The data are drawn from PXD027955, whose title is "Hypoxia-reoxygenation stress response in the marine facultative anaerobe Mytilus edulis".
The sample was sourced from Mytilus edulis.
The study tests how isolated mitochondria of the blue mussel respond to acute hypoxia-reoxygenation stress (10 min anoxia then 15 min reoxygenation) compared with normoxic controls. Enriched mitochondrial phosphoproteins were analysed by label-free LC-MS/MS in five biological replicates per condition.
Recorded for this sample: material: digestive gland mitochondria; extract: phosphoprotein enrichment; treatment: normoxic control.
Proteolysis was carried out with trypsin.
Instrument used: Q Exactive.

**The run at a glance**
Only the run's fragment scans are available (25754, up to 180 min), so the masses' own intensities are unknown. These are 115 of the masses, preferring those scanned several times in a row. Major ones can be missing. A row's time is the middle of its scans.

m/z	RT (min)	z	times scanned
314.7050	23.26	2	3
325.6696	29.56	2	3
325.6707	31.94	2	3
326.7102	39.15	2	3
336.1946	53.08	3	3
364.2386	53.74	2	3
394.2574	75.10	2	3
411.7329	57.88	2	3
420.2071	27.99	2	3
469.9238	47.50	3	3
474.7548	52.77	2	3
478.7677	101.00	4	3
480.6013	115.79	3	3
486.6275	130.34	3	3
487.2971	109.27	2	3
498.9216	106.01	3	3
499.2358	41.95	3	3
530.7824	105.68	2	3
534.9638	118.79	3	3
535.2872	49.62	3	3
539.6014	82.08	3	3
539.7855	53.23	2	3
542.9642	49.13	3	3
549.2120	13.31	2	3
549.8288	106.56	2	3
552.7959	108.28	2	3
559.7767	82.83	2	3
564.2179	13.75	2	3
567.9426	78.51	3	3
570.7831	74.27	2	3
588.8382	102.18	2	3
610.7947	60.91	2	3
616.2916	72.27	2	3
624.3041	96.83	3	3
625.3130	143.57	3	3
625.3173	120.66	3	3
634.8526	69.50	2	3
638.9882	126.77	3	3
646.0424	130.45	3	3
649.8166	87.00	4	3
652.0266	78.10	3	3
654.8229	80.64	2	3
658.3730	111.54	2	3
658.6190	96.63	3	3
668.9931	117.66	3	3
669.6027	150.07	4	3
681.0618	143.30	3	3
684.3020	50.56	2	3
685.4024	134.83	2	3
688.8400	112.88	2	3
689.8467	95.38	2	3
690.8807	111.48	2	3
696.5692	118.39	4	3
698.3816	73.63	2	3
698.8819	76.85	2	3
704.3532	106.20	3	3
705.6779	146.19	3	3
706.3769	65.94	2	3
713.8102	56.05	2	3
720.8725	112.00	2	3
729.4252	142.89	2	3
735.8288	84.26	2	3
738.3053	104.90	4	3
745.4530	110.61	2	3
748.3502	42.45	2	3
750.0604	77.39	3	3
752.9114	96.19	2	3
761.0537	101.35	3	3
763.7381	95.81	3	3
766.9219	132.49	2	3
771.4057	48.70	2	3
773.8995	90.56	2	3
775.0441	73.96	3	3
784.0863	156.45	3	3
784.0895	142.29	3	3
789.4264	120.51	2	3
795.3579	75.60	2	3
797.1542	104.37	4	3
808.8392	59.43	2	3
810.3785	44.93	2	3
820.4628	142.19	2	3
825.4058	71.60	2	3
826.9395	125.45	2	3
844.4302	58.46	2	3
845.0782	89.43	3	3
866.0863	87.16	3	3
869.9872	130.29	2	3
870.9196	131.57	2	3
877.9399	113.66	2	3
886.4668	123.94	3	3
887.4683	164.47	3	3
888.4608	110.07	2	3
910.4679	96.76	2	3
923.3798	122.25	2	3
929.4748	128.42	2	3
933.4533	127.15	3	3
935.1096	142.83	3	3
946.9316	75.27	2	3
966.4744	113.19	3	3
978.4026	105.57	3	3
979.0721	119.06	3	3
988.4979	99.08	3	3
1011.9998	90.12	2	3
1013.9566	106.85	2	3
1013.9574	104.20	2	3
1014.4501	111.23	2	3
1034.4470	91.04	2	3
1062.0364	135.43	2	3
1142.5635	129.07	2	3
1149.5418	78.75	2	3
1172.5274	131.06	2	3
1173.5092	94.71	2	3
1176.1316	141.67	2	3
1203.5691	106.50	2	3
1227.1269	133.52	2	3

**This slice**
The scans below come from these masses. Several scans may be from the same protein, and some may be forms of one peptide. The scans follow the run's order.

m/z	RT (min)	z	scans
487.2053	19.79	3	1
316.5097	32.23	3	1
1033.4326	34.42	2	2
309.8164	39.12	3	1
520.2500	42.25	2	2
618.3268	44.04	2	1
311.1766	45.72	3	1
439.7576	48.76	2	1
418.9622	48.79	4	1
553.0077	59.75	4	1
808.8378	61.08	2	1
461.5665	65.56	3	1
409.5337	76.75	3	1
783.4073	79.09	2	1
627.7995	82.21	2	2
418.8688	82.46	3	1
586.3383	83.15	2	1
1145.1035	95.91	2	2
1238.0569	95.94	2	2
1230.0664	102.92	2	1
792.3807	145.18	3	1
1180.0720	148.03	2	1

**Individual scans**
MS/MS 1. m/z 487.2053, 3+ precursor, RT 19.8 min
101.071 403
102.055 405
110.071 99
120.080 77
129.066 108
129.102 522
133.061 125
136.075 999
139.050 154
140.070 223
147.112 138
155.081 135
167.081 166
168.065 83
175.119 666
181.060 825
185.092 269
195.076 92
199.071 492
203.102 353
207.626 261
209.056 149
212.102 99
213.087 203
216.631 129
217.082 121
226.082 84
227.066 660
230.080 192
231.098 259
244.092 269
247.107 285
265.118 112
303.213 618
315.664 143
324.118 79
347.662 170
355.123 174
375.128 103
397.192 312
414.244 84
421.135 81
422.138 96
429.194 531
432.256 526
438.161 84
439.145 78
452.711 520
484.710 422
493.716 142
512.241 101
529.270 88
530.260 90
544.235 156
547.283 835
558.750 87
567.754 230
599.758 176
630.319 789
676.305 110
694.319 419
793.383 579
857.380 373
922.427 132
Sequence: EDQTEYM[Oxidation]DEKR
Confidence: confident, 99%
Protein: HSP90A (MEDL_57432, A0A8S3UNI6)
Fragment matches: 101.071 (Q immonium), 102.055 (a1), 136.075 (Y immonium), 175.119 (y1), 203.102 (int. TE-28), 207.626 (y3-18(2+)), 213.087 (int. TE-18), 216.631 (y3(2+)), 217.082 (a2), 227.066 (b2-18), 231.098 (int. TE), 244.092 (int. DQ), 303.213 (y2), 315.664 (y5-64(2+)), 347.662 (y5(2+)), 355.123 (b3-18), 397.192 (y6-64(2+)), 414.244 (y3-18), 429.194 (y6(2+)), 432.256 (y3), 484.710 (y7-18(2+)), 493.716 (y7(2+)), 512.241 (y8-64(2+)), 529.270 (y4-18), 530.260 (y4-17), 544.235 (y8(2+)), 547.283 (y4), 599.758 (y9-17(2+)), 630.319 (y5-64), 676.305 (y5-18), 694.319 (y5), 793.383 (y6-64), 857.380 (y6), 922.427 (y7-64)

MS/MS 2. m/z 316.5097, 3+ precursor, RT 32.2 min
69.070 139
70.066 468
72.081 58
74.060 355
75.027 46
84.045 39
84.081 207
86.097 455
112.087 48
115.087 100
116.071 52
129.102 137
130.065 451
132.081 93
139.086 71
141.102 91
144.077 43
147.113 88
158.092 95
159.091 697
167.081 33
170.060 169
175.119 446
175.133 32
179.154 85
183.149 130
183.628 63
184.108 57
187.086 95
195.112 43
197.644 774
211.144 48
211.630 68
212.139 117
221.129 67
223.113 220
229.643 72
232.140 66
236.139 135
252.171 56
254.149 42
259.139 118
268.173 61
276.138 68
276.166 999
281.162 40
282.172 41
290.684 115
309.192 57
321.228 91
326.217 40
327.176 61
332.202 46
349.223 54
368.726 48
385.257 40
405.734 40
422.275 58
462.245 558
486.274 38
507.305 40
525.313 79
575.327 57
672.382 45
Sequence: M[Oxidation]KPIWTR
Confidence: confident, 99%
Protein: HSP90A (MEDL_57432, A0A8S3UNI6)
Fragment matches: 70.066 (P immonium), 74.060 (T immonium), 84.081 (K-17 immonium), 86.097 (L/I immonium), 112.087 (R-17 immonium), 158.092 (y1-17), 159.091 (W immonium), 175.119 (y1), 183.149 (int. PI-28), 211.144 (int. PI), 212.139 (b2-64), 223.113 (y3-17(2+)), 259.139 (y2-17), 276.138 (b2), 276.166 (y2), 309.192 (b3-64), 422.275 (b4-64), 462.245 (y3), 486.274 (b4), 575.327 (y4), 672.382 (y5)

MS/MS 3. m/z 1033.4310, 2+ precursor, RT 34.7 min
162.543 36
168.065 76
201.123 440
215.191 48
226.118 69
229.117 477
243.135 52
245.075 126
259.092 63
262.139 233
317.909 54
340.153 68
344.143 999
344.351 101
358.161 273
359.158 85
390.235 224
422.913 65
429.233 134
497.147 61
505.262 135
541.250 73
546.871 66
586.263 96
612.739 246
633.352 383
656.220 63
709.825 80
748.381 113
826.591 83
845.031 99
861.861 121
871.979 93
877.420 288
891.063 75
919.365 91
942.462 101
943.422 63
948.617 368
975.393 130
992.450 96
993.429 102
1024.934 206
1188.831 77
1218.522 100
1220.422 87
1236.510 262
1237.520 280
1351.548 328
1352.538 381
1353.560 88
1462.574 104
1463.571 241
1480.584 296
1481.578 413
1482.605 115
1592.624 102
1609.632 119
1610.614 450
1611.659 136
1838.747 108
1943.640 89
Sequence: VEDLEEDDEDEDKDKDK
Confidence: confident, 99%
Protein: HSP90A (MEDL_57432, A0A8S3UNI6)
Fragment matches: 201.123 (a2), 229.117 (b2), 243.135 (int. LE), 245.075 (int. ED), 259.092 (int. EE), 262.139 (y2), 344.143 (b3), 358.161 (int. EDL), 390.235 (y3), 505.262 (y4), 586.263 (b5), 633.352 (y5), 748.381 (y6), 861.861 (y14(2+)), 877.420 (y7), 919.365 (y15(2+)), 975.393 (y16-17(2+)), 992.450 (y8), 1218.522 (y10-18), 1236.510 (y10), 1237.520 (y10 isotope), 1351.548 (y11), 1462.574 (y12-18), 1463.571 (y12-17), 1480.584 (y12), 1481.578 (y12 isotope), 1592.624 (y13-17), 1609.632 (y13)

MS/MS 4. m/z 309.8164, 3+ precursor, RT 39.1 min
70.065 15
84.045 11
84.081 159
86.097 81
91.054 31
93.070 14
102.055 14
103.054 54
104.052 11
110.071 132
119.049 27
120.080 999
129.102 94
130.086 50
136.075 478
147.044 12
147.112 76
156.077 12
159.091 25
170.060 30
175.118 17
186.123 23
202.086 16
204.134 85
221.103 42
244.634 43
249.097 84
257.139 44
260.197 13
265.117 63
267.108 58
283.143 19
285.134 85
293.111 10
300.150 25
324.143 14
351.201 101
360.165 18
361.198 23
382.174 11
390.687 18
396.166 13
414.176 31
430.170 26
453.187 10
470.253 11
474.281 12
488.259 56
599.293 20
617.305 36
Sequence: FYEHFGK
Confidence: confident, 99%
Protein: HSP90A (MEDL_57432, A0A8S3UNI6)
Fragment matches: 84.045 (E-18 immonium), 84.081 (K-17 immonium), 102.055 (E immonium), 110.071 (H immonium), 120.080 (F immonium), 129.102 (y1-18), 130.086 (y1-17), 136.075 (Y immonium), 147.112 (y1), 186.123 (y2-18), 204.134 (y2), 244.634 (y4(2+)), 249.097 (int. EH-18), 257.139 (int. HF-28), 265.117 (int. YE-28), 267.108 (int. EH), 283.143 (a2), 285.134 (int. HF), 293.111 (int. YE), 300.150 (y5-18(2+)), 351.201 (y3), 382.174 (y6-17(2+)), 390.687 (y6(2+)), 396.166 (int. EHF-18), 414.176 (int. EHF), 430.170 (int. YEH), 470.253 (y4-18), 488.259 (y4), 599.293 (y5-18), 617.305 (y5)

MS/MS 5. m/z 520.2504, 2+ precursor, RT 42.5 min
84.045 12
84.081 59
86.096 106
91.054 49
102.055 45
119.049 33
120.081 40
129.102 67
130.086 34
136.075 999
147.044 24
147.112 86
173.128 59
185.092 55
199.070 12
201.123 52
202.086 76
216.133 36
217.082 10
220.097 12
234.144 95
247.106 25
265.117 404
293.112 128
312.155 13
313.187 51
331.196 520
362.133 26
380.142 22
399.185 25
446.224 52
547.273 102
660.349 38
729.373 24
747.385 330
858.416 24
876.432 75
Sequence: YESLTDPSK
Confidence: confident, 99%
Protein: HSP90A (MEDL_57432, A0A8S3UNI6)
Fragment matches: 84.045 (E-18 immonium), 84.081 (K-17 immonium), 86.096 (L/I immonium), 102.055 (E immonium), 129.102 (y1-18), 130.086 (y1-17), 136.075 (Y immonium), 147.112 (y1), 173.128 (int. SL-28), 185.092 (int. PS), 199.070 (int. ES-18), 201.123 (int. SL), 216.133 (y2-18), 217.082 (int. ES), 234.144 (y2), 265.117 (a2), 293.112 (b2), 313.187 (y3-18), 331.196 (y3), 362.133 (b3-18), 380.142 (b3), 446.224 (y4), 547.273 (y5), 660.349 (y6), 729.373 (y7-18), 747.385 (y7), 858.416 (y8-18), 876.432 (y8)

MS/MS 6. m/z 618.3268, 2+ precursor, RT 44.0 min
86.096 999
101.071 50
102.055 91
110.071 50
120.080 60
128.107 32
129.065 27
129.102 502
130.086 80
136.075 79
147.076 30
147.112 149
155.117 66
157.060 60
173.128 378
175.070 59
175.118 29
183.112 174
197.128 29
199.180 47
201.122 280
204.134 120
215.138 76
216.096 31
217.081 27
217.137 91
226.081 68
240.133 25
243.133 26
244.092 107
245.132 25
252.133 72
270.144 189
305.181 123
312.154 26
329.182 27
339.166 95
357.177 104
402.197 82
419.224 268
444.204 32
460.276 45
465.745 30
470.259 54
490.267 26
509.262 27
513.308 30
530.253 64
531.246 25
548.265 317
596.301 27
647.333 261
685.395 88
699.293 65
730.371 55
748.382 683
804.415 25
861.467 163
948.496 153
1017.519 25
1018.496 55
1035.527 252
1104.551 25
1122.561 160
Sequence: TVSGGESVGRGTK picked at isotope +1
Confidence: possible, 45%
Protein: HSP90A (MEDL_57432, A0A8S3UNI6), if the peptide is right
Fragment matches: 102.055 (E immonium), 129.102 (y1-18), 130.086 (y1-17), 147.112 (y1), 173.128 (a2), 183.112 (b2-18), 201.122 (b2), 226.081 (int. GGE-18), 244.092 (int. GGE), 270.144 (b3-18), 305.181 (y3), 402.197 (b5), 531.246 (b6)

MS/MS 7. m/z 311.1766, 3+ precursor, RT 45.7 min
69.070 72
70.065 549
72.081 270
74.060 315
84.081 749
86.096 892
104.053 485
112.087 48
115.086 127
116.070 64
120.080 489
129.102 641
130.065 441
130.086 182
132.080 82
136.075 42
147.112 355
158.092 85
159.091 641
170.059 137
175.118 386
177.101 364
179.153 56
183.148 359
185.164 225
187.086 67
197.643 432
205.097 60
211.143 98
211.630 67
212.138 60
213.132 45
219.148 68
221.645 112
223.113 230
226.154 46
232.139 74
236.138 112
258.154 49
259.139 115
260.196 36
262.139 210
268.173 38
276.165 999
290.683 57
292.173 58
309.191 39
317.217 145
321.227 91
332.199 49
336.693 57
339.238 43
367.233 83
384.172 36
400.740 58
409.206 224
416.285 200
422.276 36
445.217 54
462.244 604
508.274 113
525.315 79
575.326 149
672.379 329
Against scan 2, this peptide measures about 16.00 Da lighter. Shared peaks include that scan's y1, y2, y3, y4 and y5.
Sequence: MKPIWTR
Confidence: confident, 99%
Protein: HSP90A (MEDL_57432, A0A8S3UNI6)
Fragment matches: 70.065 (P immonium), 74.060 (T immonium), 84.081 (K-17 immonium), 86.096 (L/I immonium), 104.053 (M immonium), 112.087 (R-17 immonium), 158.092 (y1-17), 159.091 (W immonium), 175.118 (y1), 183.148 (int. PI-28), 211.143 (int. PI), 223.113 (y3-17(2+)), 226.154 (int. KP), 258.154 (y2-18), 259.139 (y2-17), 276.165 (y2), 336.693 (y5(2+)), 339.238 (int. KPI), 400.740 (y6(2+)), 445.217 (y3-17), 462.244 (y3), 525.315 (int. KPIW), 575.326 (y4), 672.379 (y5)

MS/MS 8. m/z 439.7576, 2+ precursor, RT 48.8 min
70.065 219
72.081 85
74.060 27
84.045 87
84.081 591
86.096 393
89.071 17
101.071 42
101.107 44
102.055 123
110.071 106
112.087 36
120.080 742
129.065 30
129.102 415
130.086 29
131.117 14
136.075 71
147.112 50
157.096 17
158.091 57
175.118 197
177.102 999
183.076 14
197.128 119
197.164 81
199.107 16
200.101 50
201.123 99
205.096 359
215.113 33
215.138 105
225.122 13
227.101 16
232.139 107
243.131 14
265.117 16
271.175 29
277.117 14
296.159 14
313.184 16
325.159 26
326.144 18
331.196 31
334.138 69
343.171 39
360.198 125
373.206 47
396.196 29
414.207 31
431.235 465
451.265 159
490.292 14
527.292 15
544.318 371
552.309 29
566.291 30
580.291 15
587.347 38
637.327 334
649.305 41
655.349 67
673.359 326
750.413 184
Sequence: KIADYLR
Confidence: confident, 99%
Protein: HSP90A (MEDL_57432, A0A8S3UNI6)
Fragment matches: 84.081 (K-17 immonium), 86.096 (L/I immonium), 101.107 (a1), 112.087 (R-17 immonium), 136.075 (Y immonium), 158.091 (y1-17), 175.118 (y1), 271.175 (y2-17), 296.159 (b5(2+)), 451.265 (y3), 566.291 (y4), 637.327 (y5), 750.413 (y6)
Likely also present: GFEIAQGR, 2+, precursor 439.23. Ions: 205.096 (b2), 232.139 (y2), 334.138 (b3), 360.198 (y3), 431.235 (y4), 544.318 (y5), 673.359 (y6)

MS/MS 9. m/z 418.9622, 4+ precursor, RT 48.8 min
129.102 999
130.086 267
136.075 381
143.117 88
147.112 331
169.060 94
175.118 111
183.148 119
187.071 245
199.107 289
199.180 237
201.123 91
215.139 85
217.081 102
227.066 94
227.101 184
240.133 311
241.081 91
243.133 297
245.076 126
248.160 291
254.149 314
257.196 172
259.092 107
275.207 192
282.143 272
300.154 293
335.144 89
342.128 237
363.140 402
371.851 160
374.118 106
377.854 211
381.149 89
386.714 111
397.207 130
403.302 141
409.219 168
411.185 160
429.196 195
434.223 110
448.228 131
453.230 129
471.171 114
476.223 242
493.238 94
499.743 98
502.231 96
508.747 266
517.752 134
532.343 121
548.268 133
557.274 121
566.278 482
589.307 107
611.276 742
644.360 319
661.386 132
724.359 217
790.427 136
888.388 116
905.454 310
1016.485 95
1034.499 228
Sequence: EGLELPEDEEEKKK
Confidence: confident, 99%
Protein: HSP90A (MEDL_57432, A0A8S3UNI6)
Fragment matches: 129.102 (y1-18), 130.086 (y1-17), 147.112 (y1), 169.060 (b2-18), 187.071 (b2), 257.196 (y2-18), 275.207 (y2), 282.143 (b3-18), 300.154 (b3), 342.128 (int. PED), 374.118 (int. EDE), 377.854 (y9(3+)), 386.714 (y6-18(2+)), 403.302 (y3), 411.185 (b4-18), 429.196 (b4), 453.230 (y7(2+)), 471.171 (int. PEDE), 508.747 (y8-18(2+)), 517.752 (y8(2+)), 532.343 (y4), 557.274 (y9-18(2+)), 566.278 (y9(2+)), 644.360 (y5-17), 661.386 (y5), 790.427 (y6), 905.454 (y7), 1016.485 (y8-18), 1034.499 (y8)

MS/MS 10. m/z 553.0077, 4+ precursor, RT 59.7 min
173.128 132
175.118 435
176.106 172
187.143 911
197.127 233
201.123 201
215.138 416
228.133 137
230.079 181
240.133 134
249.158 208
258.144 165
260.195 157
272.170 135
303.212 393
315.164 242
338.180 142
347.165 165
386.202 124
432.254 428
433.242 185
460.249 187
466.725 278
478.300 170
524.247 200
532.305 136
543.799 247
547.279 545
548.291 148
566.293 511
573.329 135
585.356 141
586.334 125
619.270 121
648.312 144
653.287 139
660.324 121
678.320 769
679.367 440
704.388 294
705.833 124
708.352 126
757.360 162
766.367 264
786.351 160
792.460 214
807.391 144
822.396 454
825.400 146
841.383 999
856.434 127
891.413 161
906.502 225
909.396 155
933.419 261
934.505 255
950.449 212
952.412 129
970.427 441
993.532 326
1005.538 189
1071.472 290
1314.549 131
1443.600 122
Compared with scan 1, the neutral mass is about 749.41 Da heavier. The peaks in common include that scan's y1, y2, y3 and y4.
Sequence: ITLYM[Oxidation]KEDQTEYMDEKR
Confidence: confident, 99%
Protein: HSP90A (MEDL_57432, A0A8S3UNI6)
Fragment matches: 175.118 (y1), 187.143 (a2), 197.127 (b2-18), 215.138 (b2), 240.133 (int. KE-18), 258.144 (int. KE), 303.212 (y2), 432.254 (y3), 547.279 (y4), 678.320 (y5), 786.351 (y12(2+)), 841.383 (y6), 952.412 (y7-18), 970.427 (y7), 1071.472 (y8), 1314.549 (y10), 1443.600 (y11)

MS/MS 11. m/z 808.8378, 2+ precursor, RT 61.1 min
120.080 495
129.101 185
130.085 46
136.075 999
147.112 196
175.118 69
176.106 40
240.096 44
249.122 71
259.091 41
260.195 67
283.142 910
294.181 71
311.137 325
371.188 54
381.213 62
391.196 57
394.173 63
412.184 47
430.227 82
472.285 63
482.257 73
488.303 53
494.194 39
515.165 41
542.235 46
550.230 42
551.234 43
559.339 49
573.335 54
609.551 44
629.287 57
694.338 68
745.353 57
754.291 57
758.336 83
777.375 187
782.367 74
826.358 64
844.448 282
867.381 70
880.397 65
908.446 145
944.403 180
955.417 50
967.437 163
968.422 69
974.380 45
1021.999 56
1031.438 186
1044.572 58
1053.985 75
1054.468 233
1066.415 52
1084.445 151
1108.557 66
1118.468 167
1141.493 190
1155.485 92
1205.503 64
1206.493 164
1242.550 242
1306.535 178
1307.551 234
Sequence: YFTSSSGEEM[Oxidation]TSFK
Confidence: confident, 99%
Protein: HSP90A (MEDL_57432, A0A8S3UNI6)
Fragment matches: 120.080 (F immonium), 129.101 (y1-18), 130.085 (y1-17), 136.075 (Y immonium), 147.112 (y1), 249.122 (int. FT), 259.091 (int. EE), 283.142 (a2), 294.181 (y2), 311.137 (b2), 381.213 (y3), 394.173 (b3-18), 412.184 (b3), 482.257 (y4), 551.234 (y10-17(2+)), 629.287 (y5), 694.338 (y6-64), 758.336 (y6), 880.397 (y8-64), 944.403 (y8), 967.437 (y9-64), 1031.438 (y9), 1054.468 (y10-64), 1118.468 (y10), 1141.493 (y11-64), 1205.503 (y11), 1242.550 (y12-64), 1306.535 (y12)

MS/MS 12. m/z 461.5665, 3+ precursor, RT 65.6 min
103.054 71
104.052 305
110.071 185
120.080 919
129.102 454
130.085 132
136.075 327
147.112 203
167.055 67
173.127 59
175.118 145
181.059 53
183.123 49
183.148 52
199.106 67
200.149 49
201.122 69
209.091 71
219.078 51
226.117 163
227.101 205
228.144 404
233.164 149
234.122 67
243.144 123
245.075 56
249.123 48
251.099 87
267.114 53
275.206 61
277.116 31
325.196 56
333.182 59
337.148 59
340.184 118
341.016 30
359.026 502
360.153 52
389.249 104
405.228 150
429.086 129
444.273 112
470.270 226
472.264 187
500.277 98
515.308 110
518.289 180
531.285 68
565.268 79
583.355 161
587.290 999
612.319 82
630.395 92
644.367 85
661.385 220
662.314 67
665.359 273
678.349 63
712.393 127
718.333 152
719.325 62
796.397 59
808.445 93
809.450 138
Sequence: RAPFDMFENKK
Confidence: confident, 99%
Protein: HSP90A (MEDL_57432, A0A8S3UNI6)
Fragment matches: 104.052 (M immonium), 120.080 (F immonium), 129.102 (y1-18), 130.085 (y1-17), 147.112 (y1), 200.149 (a2), 228.144 (b2), 243.144 (int. NK), 249.123 (int. FE-28), 275.206 (y2), 277.116 (int. FE), 325.196 (b3), 333.182 (y5(2+)), 360.153 (int. PFD), 389.249 (y3), 444.273 (a4), 472.264 (b4), 500.277 (y4-18), 518.289 (y4), 587.290 (b5), 665.359 (y5), 718.333 (b6), 796.397 (y6)

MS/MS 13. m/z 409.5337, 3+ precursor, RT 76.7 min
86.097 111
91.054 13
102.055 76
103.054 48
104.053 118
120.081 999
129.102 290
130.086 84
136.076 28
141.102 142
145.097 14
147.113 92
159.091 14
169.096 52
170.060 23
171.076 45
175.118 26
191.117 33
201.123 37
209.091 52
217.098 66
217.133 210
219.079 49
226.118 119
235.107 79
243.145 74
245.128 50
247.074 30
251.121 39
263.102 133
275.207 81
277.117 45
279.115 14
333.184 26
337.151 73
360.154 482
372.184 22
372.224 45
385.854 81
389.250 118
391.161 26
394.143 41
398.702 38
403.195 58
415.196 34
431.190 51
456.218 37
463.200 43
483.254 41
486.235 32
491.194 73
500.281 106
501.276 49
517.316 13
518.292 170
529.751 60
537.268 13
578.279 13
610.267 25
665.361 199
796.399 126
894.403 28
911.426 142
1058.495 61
Relative to scan 12, this peptide measures about 156.10 Da lighter. Recurring here: scan 12's y1, y2, y3, y4, y5, y5(2+) and y6. Shifted by that mass: that scan's b3 to 169.096 (b2 here), b5 to 431.190 (b4 here).
Sequence: APFDMFENKK
Confidence: confident, 99%
Protein: HSP90A (MEDL_57432, A0A8S3UNI6)
Fragment matches: 102.055 (E immonium), 104.053 (M immonium), 120.081 (F immonium), 129.102 (y1-18), 130.086 (y1-17), 141.102 (a2), 147.113 (y1), 169.096 (b2), 217.133 (int. PF-28), 219.079 (int. DM-28), 235.107 (int. FD-28), 243.145 (int. NK), 245.128 (int. PF), 247.074 (int. DM), 251.121 (int. MF-28), 263.102 (int. FD), 275.207 (y2), 277.117 (int. FE), 279.115 (int. MF), 333.184 (y5(2+)), 360.154 (int. PFD), 372.184 (int. ENK), 372.224 (y3-17), 385.854 (y9(3+)), 389.250 (y3), 391.161 (int. FEN), 394.143 (int. FDM), 398.702 (y6(2+)), 403.195 (a4), 431.190 (b4), 456.218 (y7(2+)), 491.194 (int. PFDM), 500.281 (y4-18), 518.292 (y4), 529.751 (y8(2+)), 578.279 (y9(2+)), 665.361 (y5), 796.399 (y6), 894.403 (y7-17), 911.426 (y7), 1058.495 (y8)

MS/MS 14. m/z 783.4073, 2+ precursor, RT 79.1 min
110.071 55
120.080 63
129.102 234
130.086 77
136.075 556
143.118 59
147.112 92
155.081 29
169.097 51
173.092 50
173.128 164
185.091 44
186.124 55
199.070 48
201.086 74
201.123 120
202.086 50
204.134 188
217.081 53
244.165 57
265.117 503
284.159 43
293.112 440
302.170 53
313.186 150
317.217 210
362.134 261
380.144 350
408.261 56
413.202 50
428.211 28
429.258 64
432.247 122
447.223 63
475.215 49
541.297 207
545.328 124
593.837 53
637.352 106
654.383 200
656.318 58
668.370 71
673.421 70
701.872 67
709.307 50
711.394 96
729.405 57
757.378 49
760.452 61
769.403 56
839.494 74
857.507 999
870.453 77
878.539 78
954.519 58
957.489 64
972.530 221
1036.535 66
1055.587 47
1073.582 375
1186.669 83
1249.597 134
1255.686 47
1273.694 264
Against scan 5, the neutral mass is about 526.31 Da heavier. Recurring here: that scan's b2, b3 and y1. Moved by the same mass: that scan's y2 to 760.452 (y7 here), y3 to 857.507 (y8 here), y4 to 972.530 (y9 here), y5 to 1073.582 (y10 here), y6 to 1186.669 (y11 here).
Sequence: YESLTDPSKLDLGK
Confidence: confident, 99%
Protein: HSP90A (MEDL_57432, A0A8S3UNI6)
Fragment matches: 129.102 (y1-18), 130.086 (y1-17), 136.075 (Y immonium), 147.112 (y1), 173.128 (int. SL-28), 185.091 (int. PS), 186.124 (y2-18), 199.070 (int. ES-18), 201.123 (int. SL), 204.134 (y2), 217.081 (int. ES), 265.117 (a2), 284.159 (int. SLT-18), 293.112 (b2), 302.170 (int. SLT), 313.186 (int. PSK), 317.217 (y3), 362.134 (b3-18), 380.144 (b3), 428.211 (int. DPSK), 429.258 (y8(2+)), 432.247 (y4), 475.215 (b4-18), 541.297 (int. PSKLD), 545.328 (y5), 593.837 (y11(2+)), 637.352 (y12(2+)), 654.383 (int. PSKLDL), 673.421 (y6), 701.872 (y13(2+)), 709.307 (b6), 760.452 (y7), 839.494 (y8-18), 857.507 (y8), 954.519 (y9-18), 972.530 (y9), 1073.582 (y10), 1186.669 (y11), 1249.597 (b11), 1255.686 (y12-18), 1273.694 (y12)

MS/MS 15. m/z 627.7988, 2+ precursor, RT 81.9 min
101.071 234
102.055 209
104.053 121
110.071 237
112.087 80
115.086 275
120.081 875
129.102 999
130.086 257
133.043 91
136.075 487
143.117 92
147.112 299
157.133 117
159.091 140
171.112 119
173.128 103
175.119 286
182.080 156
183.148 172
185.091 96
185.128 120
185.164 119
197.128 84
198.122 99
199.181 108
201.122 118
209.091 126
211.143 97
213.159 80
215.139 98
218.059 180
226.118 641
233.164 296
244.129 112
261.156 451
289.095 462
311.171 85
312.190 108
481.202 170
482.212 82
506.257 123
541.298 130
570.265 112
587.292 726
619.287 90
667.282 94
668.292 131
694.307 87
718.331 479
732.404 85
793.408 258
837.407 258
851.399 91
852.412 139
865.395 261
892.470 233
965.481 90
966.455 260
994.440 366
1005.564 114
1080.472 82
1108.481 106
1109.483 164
Relative to scan 12, this peptide measures about 128.09 Da lighter. Shared peaks include that scan's b5, b6 and y1. Moved by the same mass: scan 12's y3 to 261.156 (y2 here).
Sequence: RAPFDMFENK
Confidence: confident, 99%
Protein: HSP90A (MEDL_57432, A0A8S3UNI6)
Fragment matches: 102.055 (E immonium), 104.053 (M immonium), 112.087 (R-17 immonium), 120.081 (F immonium), 129.102 (y1-18), 130.086 (y1-17), 147.112 (y1), 244.129 (y2-17), 261.156 (y2), 570.265 (b5-17), 587.292 (b5), 619.287 (p-17(2+)), 718.331 (b6), 837.407 (a7), 865.395 (b7), 994.440 (b8), 1080.472 (y9-18), 1108.481 (b9)

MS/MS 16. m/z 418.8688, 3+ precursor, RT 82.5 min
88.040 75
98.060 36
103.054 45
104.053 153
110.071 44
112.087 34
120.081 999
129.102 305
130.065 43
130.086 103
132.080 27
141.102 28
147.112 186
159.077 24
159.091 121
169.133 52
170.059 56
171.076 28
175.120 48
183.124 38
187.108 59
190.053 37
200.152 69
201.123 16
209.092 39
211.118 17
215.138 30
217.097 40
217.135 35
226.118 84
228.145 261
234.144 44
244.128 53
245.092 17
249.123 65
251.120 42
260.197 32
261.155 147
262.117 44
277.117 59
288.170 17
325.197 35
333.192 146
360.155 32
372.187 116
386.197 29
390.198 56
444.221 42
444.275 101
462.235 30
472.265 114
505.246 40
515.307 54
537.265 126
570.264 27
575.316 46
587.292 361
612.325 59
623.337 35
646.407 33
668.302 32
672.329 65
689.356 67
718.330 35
The same neutral mass as scan 15, at another charge. Recurring here: that scan's b5, b6, y1 and y2.
Sequence: RAPFDMFENK
Confidence: confident, 99%
Protein: HSP90A (MEDL_57432, A0A8S3UNI6)
Fragment matches: 88.040 (D immonium), 104.053 (M immonium), 112.087 (R-17 immonium), 120.081 (F immonium), 129.102 (y1-18), 130.086 (y1-17), 147.112 (y1), 200.152 (a2), 211.118 (b2-17), 228.145 (b2), 244.128 (y2-17), 249.123 (int. FE-28), 261.155 (y2), 277.117 (int. FE), 325.197 (b3), 360.155 (int. PFD), 372.187 (y3-18), 390.198 (y3), 472.265 (b4), 537.265 (y4), 570.264 (b5-17), 587.292 (b5), 668.302 (y5), 718.330 (b6)

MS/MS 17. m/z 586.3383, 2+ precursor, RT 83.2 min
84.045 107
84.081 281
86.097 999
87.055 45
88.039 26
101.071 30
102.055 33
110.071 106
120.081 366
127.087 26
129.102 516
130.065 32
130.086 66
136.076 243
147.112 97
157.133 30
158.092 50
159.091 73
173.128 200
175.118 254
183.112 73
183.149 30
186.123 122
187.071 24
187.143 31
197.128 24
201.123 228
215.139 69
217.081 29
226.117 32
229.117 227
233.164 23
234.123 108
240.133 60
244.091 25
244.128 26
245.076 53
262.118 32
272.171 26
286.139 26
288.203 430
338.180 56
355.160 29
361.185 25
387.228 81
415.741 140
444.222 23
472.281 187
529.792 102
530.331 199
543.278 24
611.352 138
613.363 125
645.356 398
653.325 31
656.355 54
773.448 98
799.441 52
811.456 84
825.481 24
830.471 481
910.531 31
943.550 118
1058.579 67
Sequence: LDLGKDLEIR
Confidence: confident, 99%
Protein: HSP90A (MEDL_57432, A0A8S3UNI6)
Fragment matches: 84.045 (E-18 immonium), 84.081 (K-17 immonium), 86.097 (L/I immonium), 88.039 (D immonium), 102.055 (E immonium), 158.092 (y1-17), 175.118 (y1), 186.123 (int. GK), 201.123 (a2), 229.117 (b2), 244.128 (int. KD), 286.139 (int. DLG), 288.203 (y2), 387.228 (y6(2+)), 415.741 (y7(2+)), 472.281 (y8(2+)), 529.792 (y9(2+)), 530.331 (y4), 645.356 (y5), 773.448 (y6), 830.471 (y7), 943.550 (y8), 1058.579 (y9)

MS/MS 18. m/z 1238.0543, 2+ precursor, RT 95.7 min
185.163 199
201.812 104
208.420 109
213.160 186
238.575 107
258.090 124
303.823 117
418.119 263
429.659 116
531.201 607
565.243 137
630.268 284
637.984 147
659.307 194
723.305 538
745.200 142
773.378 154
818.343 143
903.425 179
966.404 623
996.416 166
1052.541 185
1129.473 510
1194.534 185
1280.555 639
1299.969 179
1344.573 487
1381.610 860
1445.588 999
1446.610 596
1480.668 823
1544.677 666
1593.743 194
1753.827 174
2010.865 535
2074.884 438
Sequence: LVTSPC[Carbamidomethyl]C[Carbamidomethyl]IVTSQYGWSANM[Oxidation]ER
Confidence: confident, 99%
Protein: HSP90A (MEDL_57432, A0A8S3UNI6)
Fragment matches: 185.163 (a2), 213.160 (b2), 258.090 (int. PC[Carbamidomethyl]), 418.119 (int. PC[Carbamidomethyl]C[Carbamidomethyl]), 531.201 (int. PC[Carbamidomethyl]C[Carbamidomethyl]I), 565.243 (y4), 630.268 (int. PC[Carbamidomethyl]C[Carbamidomethyl]IV), 659.307 (y6-64), 723.305 (y6), 818.343 (b7), 966.404 (y8), 1129.473 (y9), 1280.555 (y11-64), 1344.573 (y11), 1381.610 (y12-64), 1445.588 (y12), 1544.677 (y13), 2010.865 (y17-64), 2074.884 (y17)

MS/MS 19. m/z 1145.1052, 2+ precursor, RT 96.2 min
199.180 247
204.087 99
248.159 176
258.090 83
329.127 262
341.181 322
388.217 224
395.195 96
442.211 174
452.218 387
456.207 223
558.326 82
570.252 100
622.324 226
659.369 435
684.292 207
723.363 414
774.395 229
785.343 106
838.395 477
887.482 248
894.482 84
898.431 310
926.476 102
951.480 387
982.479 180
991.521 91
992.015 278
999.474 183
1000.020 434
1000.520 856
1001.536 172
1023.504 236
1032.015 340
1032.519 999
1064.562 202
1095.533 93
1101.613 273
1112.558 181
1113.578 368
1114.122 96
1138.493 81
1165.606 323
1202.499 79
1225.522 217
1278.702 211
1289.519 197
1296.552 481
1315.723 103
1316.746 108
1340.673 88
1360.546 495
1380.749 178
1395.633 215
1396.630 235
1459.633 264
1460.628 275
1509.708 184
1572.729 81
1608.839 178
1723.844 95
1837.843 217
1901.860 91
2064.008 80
Sequence: IIPDKDNNTLTIIDTGIGM[Oxidation]TK
Confidence: confident, 99%
Protein: HSP90A (MEDL_57432, A0A8S3UNI6)
Fragment matches: 199.180 (a2), 248.159 (y2), 341.181 (int. PDK), 388.217 (y4-64), 395.195 (y3), 452.218 (y4), 456.207 (int. PDKD), 558.326 (y6-64), 570.252 (int. PDKDN), 622.324 (y6), 659.369 (y7-64), 684.292 (int. PDKDNN), 723.363 (y7), 774.395 (y8-64), 838.395 (y8), 887.482 (y9-64), 951.480 (y9), 1000.020 (y19-64(2+)), 1000.520 (y19-64(2+) isotope), 1023.504 (y19-17(2+)), 1032.015 (y19(2+)), 1064.562 (y10), 1101.613 (y11-64), 1165.606 (y11), 1278.702 (y12)

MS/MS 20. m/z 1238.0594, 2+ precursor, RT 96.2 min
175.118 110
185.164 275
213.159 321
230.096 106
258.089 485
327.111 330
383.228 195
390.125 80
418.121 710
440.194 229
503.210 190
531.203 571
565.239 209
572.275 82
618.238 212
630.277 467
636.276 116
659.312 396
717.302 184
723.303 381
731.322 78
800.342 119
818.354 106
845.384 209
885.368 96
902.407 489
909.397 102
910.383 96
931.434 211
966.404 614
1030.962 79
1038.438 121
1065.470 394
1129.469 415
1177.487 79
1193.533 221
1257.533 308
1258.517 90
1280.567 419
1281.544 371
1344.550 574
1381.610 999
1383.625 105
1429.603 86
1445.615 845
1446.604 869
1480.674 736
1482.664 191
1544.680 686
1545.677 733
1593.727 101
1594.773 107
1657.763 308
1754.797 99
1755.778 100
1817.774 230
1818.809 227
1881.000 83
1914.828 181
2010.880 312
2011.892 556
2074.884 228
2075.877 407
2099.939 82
Same precursor as scan 18. The peaks in common include that scan's y4, y6, y8, y9, y11, y12, y13 and y17.
Sequence: LVTSPC[Carbamidomethyl]C[Carbamidomethyl]IVTSQYGWSANM[Oxidation]ER
Confidence: confident, 99%
Protein: HSP90A (MEDL_57432, A0A8S3UNI6)
Fragment matches: 175.118 (y1), 185.164 (a2), 213.159 (b2), 383.228 (b4-18), 418.121 (int. PC[Carbamidomethyl]C[Carbamidomethyl]), 531.203 (int. PC[Carbamidomethyl]C[Carbamidomethyl]I), 565.239 (y4), 572.275 (y5-64), 630.277 (int. PC[Carbamidomethyl]C[Carbamidomethyl]IV), 636.276 (y5), 659.312 (y6-64), 723.303 (y6), 731.322 (int. PC[Carbamidomethyl]C[Carbamidomethyl]IVT), 800.342 (b7-18), 818.354 (b7), 845.384 (y7-64), 902.407 (y8-64), 909.397 (y7), 931.434 (b8), 966.404 (y8), 1065.470 (y9-64), 1129.469 (y9), 1193.533 (y10-64), 1257.533 (y10), 1280.567 (y11-64), 1344.550 (y11), 1381.610 (y12-64), 1445.615 (y12), 1480.674 (y13-64), 1544.680 (y13), 1545.677 (y13 isotope), 1657.763 (y14), 1817.774 (y15), 2010.880 (y17-64), 2011.892 (y17-64 isotope), 2074.884 (y17), 2075.877 (y17 isotope)

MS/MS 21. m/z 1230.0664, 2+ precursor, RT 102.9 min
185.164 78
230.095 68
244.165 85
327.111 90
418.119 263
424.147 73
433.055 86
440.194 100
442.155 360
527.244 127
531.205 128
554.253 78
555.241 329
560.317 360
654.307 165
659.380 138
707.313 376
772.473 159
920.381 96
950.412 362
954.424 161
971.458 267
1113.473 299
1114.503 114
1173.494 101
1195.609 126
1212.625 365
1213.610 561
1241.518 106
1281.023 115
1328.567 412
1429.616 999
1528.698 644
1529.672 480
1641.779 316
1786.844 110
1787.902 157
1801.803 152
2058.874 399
Compared with scan 18, this peptide measures about 15.98 Da lighter. Shifted by that mass: that scan's y6 to 707.313, y8 to 950.412, y9 to 1113.473, y12 to 1429.616, y13 to 1528.698.
Sequence: LVTSPC[Carbamidomethyl]C[Carbamidomethyl]IVTSQYGWSANMER
Confidence: confident, 99%
Protein: HSP90A (MEDL_57432, A0A8S3UNI6)
Fragment matches: 185.164 (a2), 418.119 (int. PC[Carbamidomethyl]C[Carbamidomethyl]), 531.205 (int. PC[Carbamidomethyl]C[Carbamidomethyl]I), 707.313 (y6), 950.412 (y8), 1113.473 (y9), 1241.518 (y10), 1328.567 (y11), 1429.616 (y12), 1528.698 (y13), 1641.779 (y14), 1801.803 (y15), 2058.874 (y17)

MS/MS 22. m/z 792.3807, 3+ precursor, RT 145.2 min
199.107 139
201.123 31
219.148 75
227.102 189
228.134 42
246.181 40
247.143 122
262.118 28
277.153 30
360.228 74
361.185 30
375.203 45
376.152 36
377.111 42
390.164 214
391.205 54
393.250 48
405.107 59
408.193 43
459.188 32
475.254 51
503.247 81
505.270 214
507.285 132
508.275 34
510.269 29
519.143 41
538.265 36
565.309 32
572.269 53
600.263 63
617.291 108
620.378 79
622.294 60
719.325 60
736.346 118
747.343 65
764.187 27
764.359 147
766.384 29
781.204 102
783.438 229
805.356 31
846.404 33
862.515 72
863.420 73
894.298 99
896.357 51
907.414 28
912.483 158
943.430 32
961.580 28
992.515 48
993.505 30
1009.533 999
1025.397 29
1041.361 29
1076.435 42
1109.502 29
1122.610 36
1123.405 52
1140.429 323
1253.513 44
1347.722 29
Sequence: VFIM[Oxidation]DNC[Carbamidomethyl]EDLIPEYLNFVK
Confidence: confident, 99%
Protein: HSP90A (MEDL_57432, A0A8S3UNI6)
Fragment matches: 199.107 (int. PE-28), 219.148 (a2), 227.102 (int. PE), 228.134 (int. LN), 246.181 (y2), 247.143 (b2), 262.118 (int. NF), 277.153 (int. YL), 360.228 (b3), 361.185 (int. NFV), 375.203 (int. LNF), 376.152 (int. IM[Oxidation]D), 377.111 (int. M[Oxidation]DN), 390.164 (int. PEY), 393.250 (y3), 405.107 (int. C[Carbamidomethyl]ED), 408.193 (int. FIM[Oxidation]), 503.247 (int. IPEY), 505.270 (y8(2+)), 507.285 (y4), 538.265 (int. YLNF), 617.291 (int. PEYLN), 620.378 (y5), 622.294 (b5), 764.359 (int. PEYLNF), 783.438 (y6), 896.357 (b7), 912.483 (y7), 992.515 (y8-17), 1009.533 (y8), 1025.397 (b8), 1076.435 (b9-64), 1122.610 (y9), 1123.405 (b9-17), 1140.429 (b9), 1253.513 (b10)
Likely also present: QGQYVPM[Oxidation]PIEEQVAIIYAGVR, 3+, precursor 793.08. Ions: 565.309 (y5), 862.515 (y8), 961.580 (y9), 1347.722 (y12)

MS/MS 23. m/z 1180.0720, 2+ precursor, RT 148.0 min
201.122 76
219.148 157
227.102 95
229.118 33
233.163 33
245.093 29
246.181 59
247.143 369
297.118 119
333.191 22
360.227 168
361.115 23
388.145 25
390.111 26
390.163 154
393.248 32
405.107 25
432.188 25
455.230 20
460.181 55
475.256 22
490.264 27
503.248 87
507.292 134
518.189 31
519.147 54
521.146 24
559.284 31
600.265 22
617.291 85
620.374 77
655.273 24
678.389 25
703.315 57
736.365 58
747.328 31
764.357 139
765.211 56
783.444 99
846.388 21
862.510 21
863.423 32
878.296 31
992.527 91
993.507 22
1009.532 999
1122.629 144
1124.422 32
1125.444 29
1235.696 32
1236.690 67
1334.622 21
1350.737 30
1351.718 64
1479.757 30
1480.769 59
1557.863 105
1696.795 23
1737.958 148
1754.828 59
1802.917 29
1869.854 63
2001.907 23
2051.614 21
Against scan 22, this peptide measures about 15.99 Da lighter. Shared peaks include scan 22's b3, y2, y3, y4, y5, y6, y8 and y9. Shifted by that mass: scan 22's b9 to 1124.422.
Sequence: VFIMDNC[Carbamidomethyl]EDLIPEYLNFVK
Confidence: confident, 98%
Protein: HSP90A (MEDL_57432, A0A8S3UNI6)
Fragment matches: 201.122 (int. DL-28), 219.148 (a2), 227.102 (int. PE), 229.118 (int. DL), 246.181 (y2), 247.143 (b2), 360.227 (b3), 361.115 (int. MDN), 390.163 (int. PEY), 393.248 (y3), 405.107 (int. C[Carbamidomethyl]ED), 490.264 (y4-17), 503.248 (int. IPEY), 507.292 (y4), 518.189 (int. C[Carbamidomethyl]EDL), 519.147 (int. DNC[Carbamidomethyl]E), 521.146 (int. MDNC[Carbamidomethyl]), 617.291 (int. PEYLN), 620.374 (y5), 703.315 (b6-17), 764.357 (int. PEYLNF), 783.444 (y6), 1009.532 (y8), 1122.629 (y9), 1124.422 (b9), 1235.696 (y10), 1350.737 (y11), 1479.757 (y12)

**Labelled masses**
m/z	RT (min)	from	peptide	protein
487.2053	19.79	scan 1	EDQTEYM[Oxidation]DEKR	HSP90A (A0A8S3UNI6)
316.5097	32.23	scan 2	M[Oxidation]KPIWTR	HSP90A (A0A8S3UNI6)
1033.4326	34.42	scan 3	VEDLEEDDEDEDKDKDK	HSP90A (A0A8S3UNI6)
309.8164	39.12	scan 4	FYEHFGK	HSP90A (A0A8S3UNI6)
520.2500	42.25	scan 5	YESLTDPSK	HSP90A (A0A8S3UNI6)
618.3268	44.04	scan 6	TVSGGESVGRGTK picked at isotope +1 (only a guess)	HSP90A (A0A8S3UNI6), if the peptide is right
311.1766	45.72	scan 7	MKPIWTR	HSP90A (A0A8S3UNI6)
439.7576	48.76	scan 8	KIADYLR	HSP90A (A0A8S3UNI6)
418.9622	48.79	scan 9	EGLELPEDEEEKKK	HSP90A (A0A8S3UNI6)
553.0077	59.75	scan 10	ITLYM[Oxidation]KEDQTEYMDEKR	HSP90A (A0A8S3UNI6)
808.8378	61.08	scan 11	YFTSSSGEEM[Oxidation]TSFK	HSP90A (A0A8S3UNI6)
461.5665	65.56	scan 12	RAPFDMFENKK	HSP90A (A0A8S3UNI6)
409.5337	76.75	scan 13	APFDMFENKK	HSP90A (A0A8S3UNI6)
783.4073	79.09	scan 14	YESLTDPSKLDLGK	HSP90A (A0A8S3UNI6)
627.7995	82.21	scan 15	RAPFDMFENK	HSP90A (A0A8S3UNI6)
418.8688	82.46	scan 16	RAPFDMFENK	HSP90A (A0A8S3UNI6)
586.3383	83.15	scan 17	LDLGKDLEIR	HSP90A (A0A8S3UNI6)
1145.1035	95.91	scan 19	IIPDKDNNTLTIIDTGIGM[Oxidation]TK	HSP90A (A0A8S3UNI6)
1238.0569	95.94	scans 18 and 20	LVTSPC[Carbamidomethyl]C[Carbamidomethyl]IVTSQYGWSANM[Oxidation]ER	HSP90A (A0A8S3UNI6)
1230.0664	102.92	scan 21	LVTSPC[Carbamidomethyl]C[Carbamidomethyl]IVTSQYGWSANMER	HSP90A (A0A8S3UNI6)
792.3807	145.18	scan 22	VFIM[Oxidation]DNC[Carbamidomethyl]EDLIPEYLNFVK	HSP90A (A0A8S3UNI6)
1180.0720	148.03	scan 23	VFIMDNC[Carbamidomethyl]EDLIPEYLNFVK	HSP90A (A0A8S3UNI6)

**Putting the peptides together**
- Scans 1, 2, 3, 4, 5, 7, 8, 9, 10, 11, 12, 13, 14, 15, 16, 17, 18, 19, 20, 21, 22 and 23: 17 peptides of HSP90A (MEDL_57432, A0A8S3UNI6). These scans cover residues 314-353, 440-456, 507-523, 542-548, 595-605, 617-635, 686-692, 707-727, 796-809 and 841-861 of its 979 residues. Scan 6 may belong here too.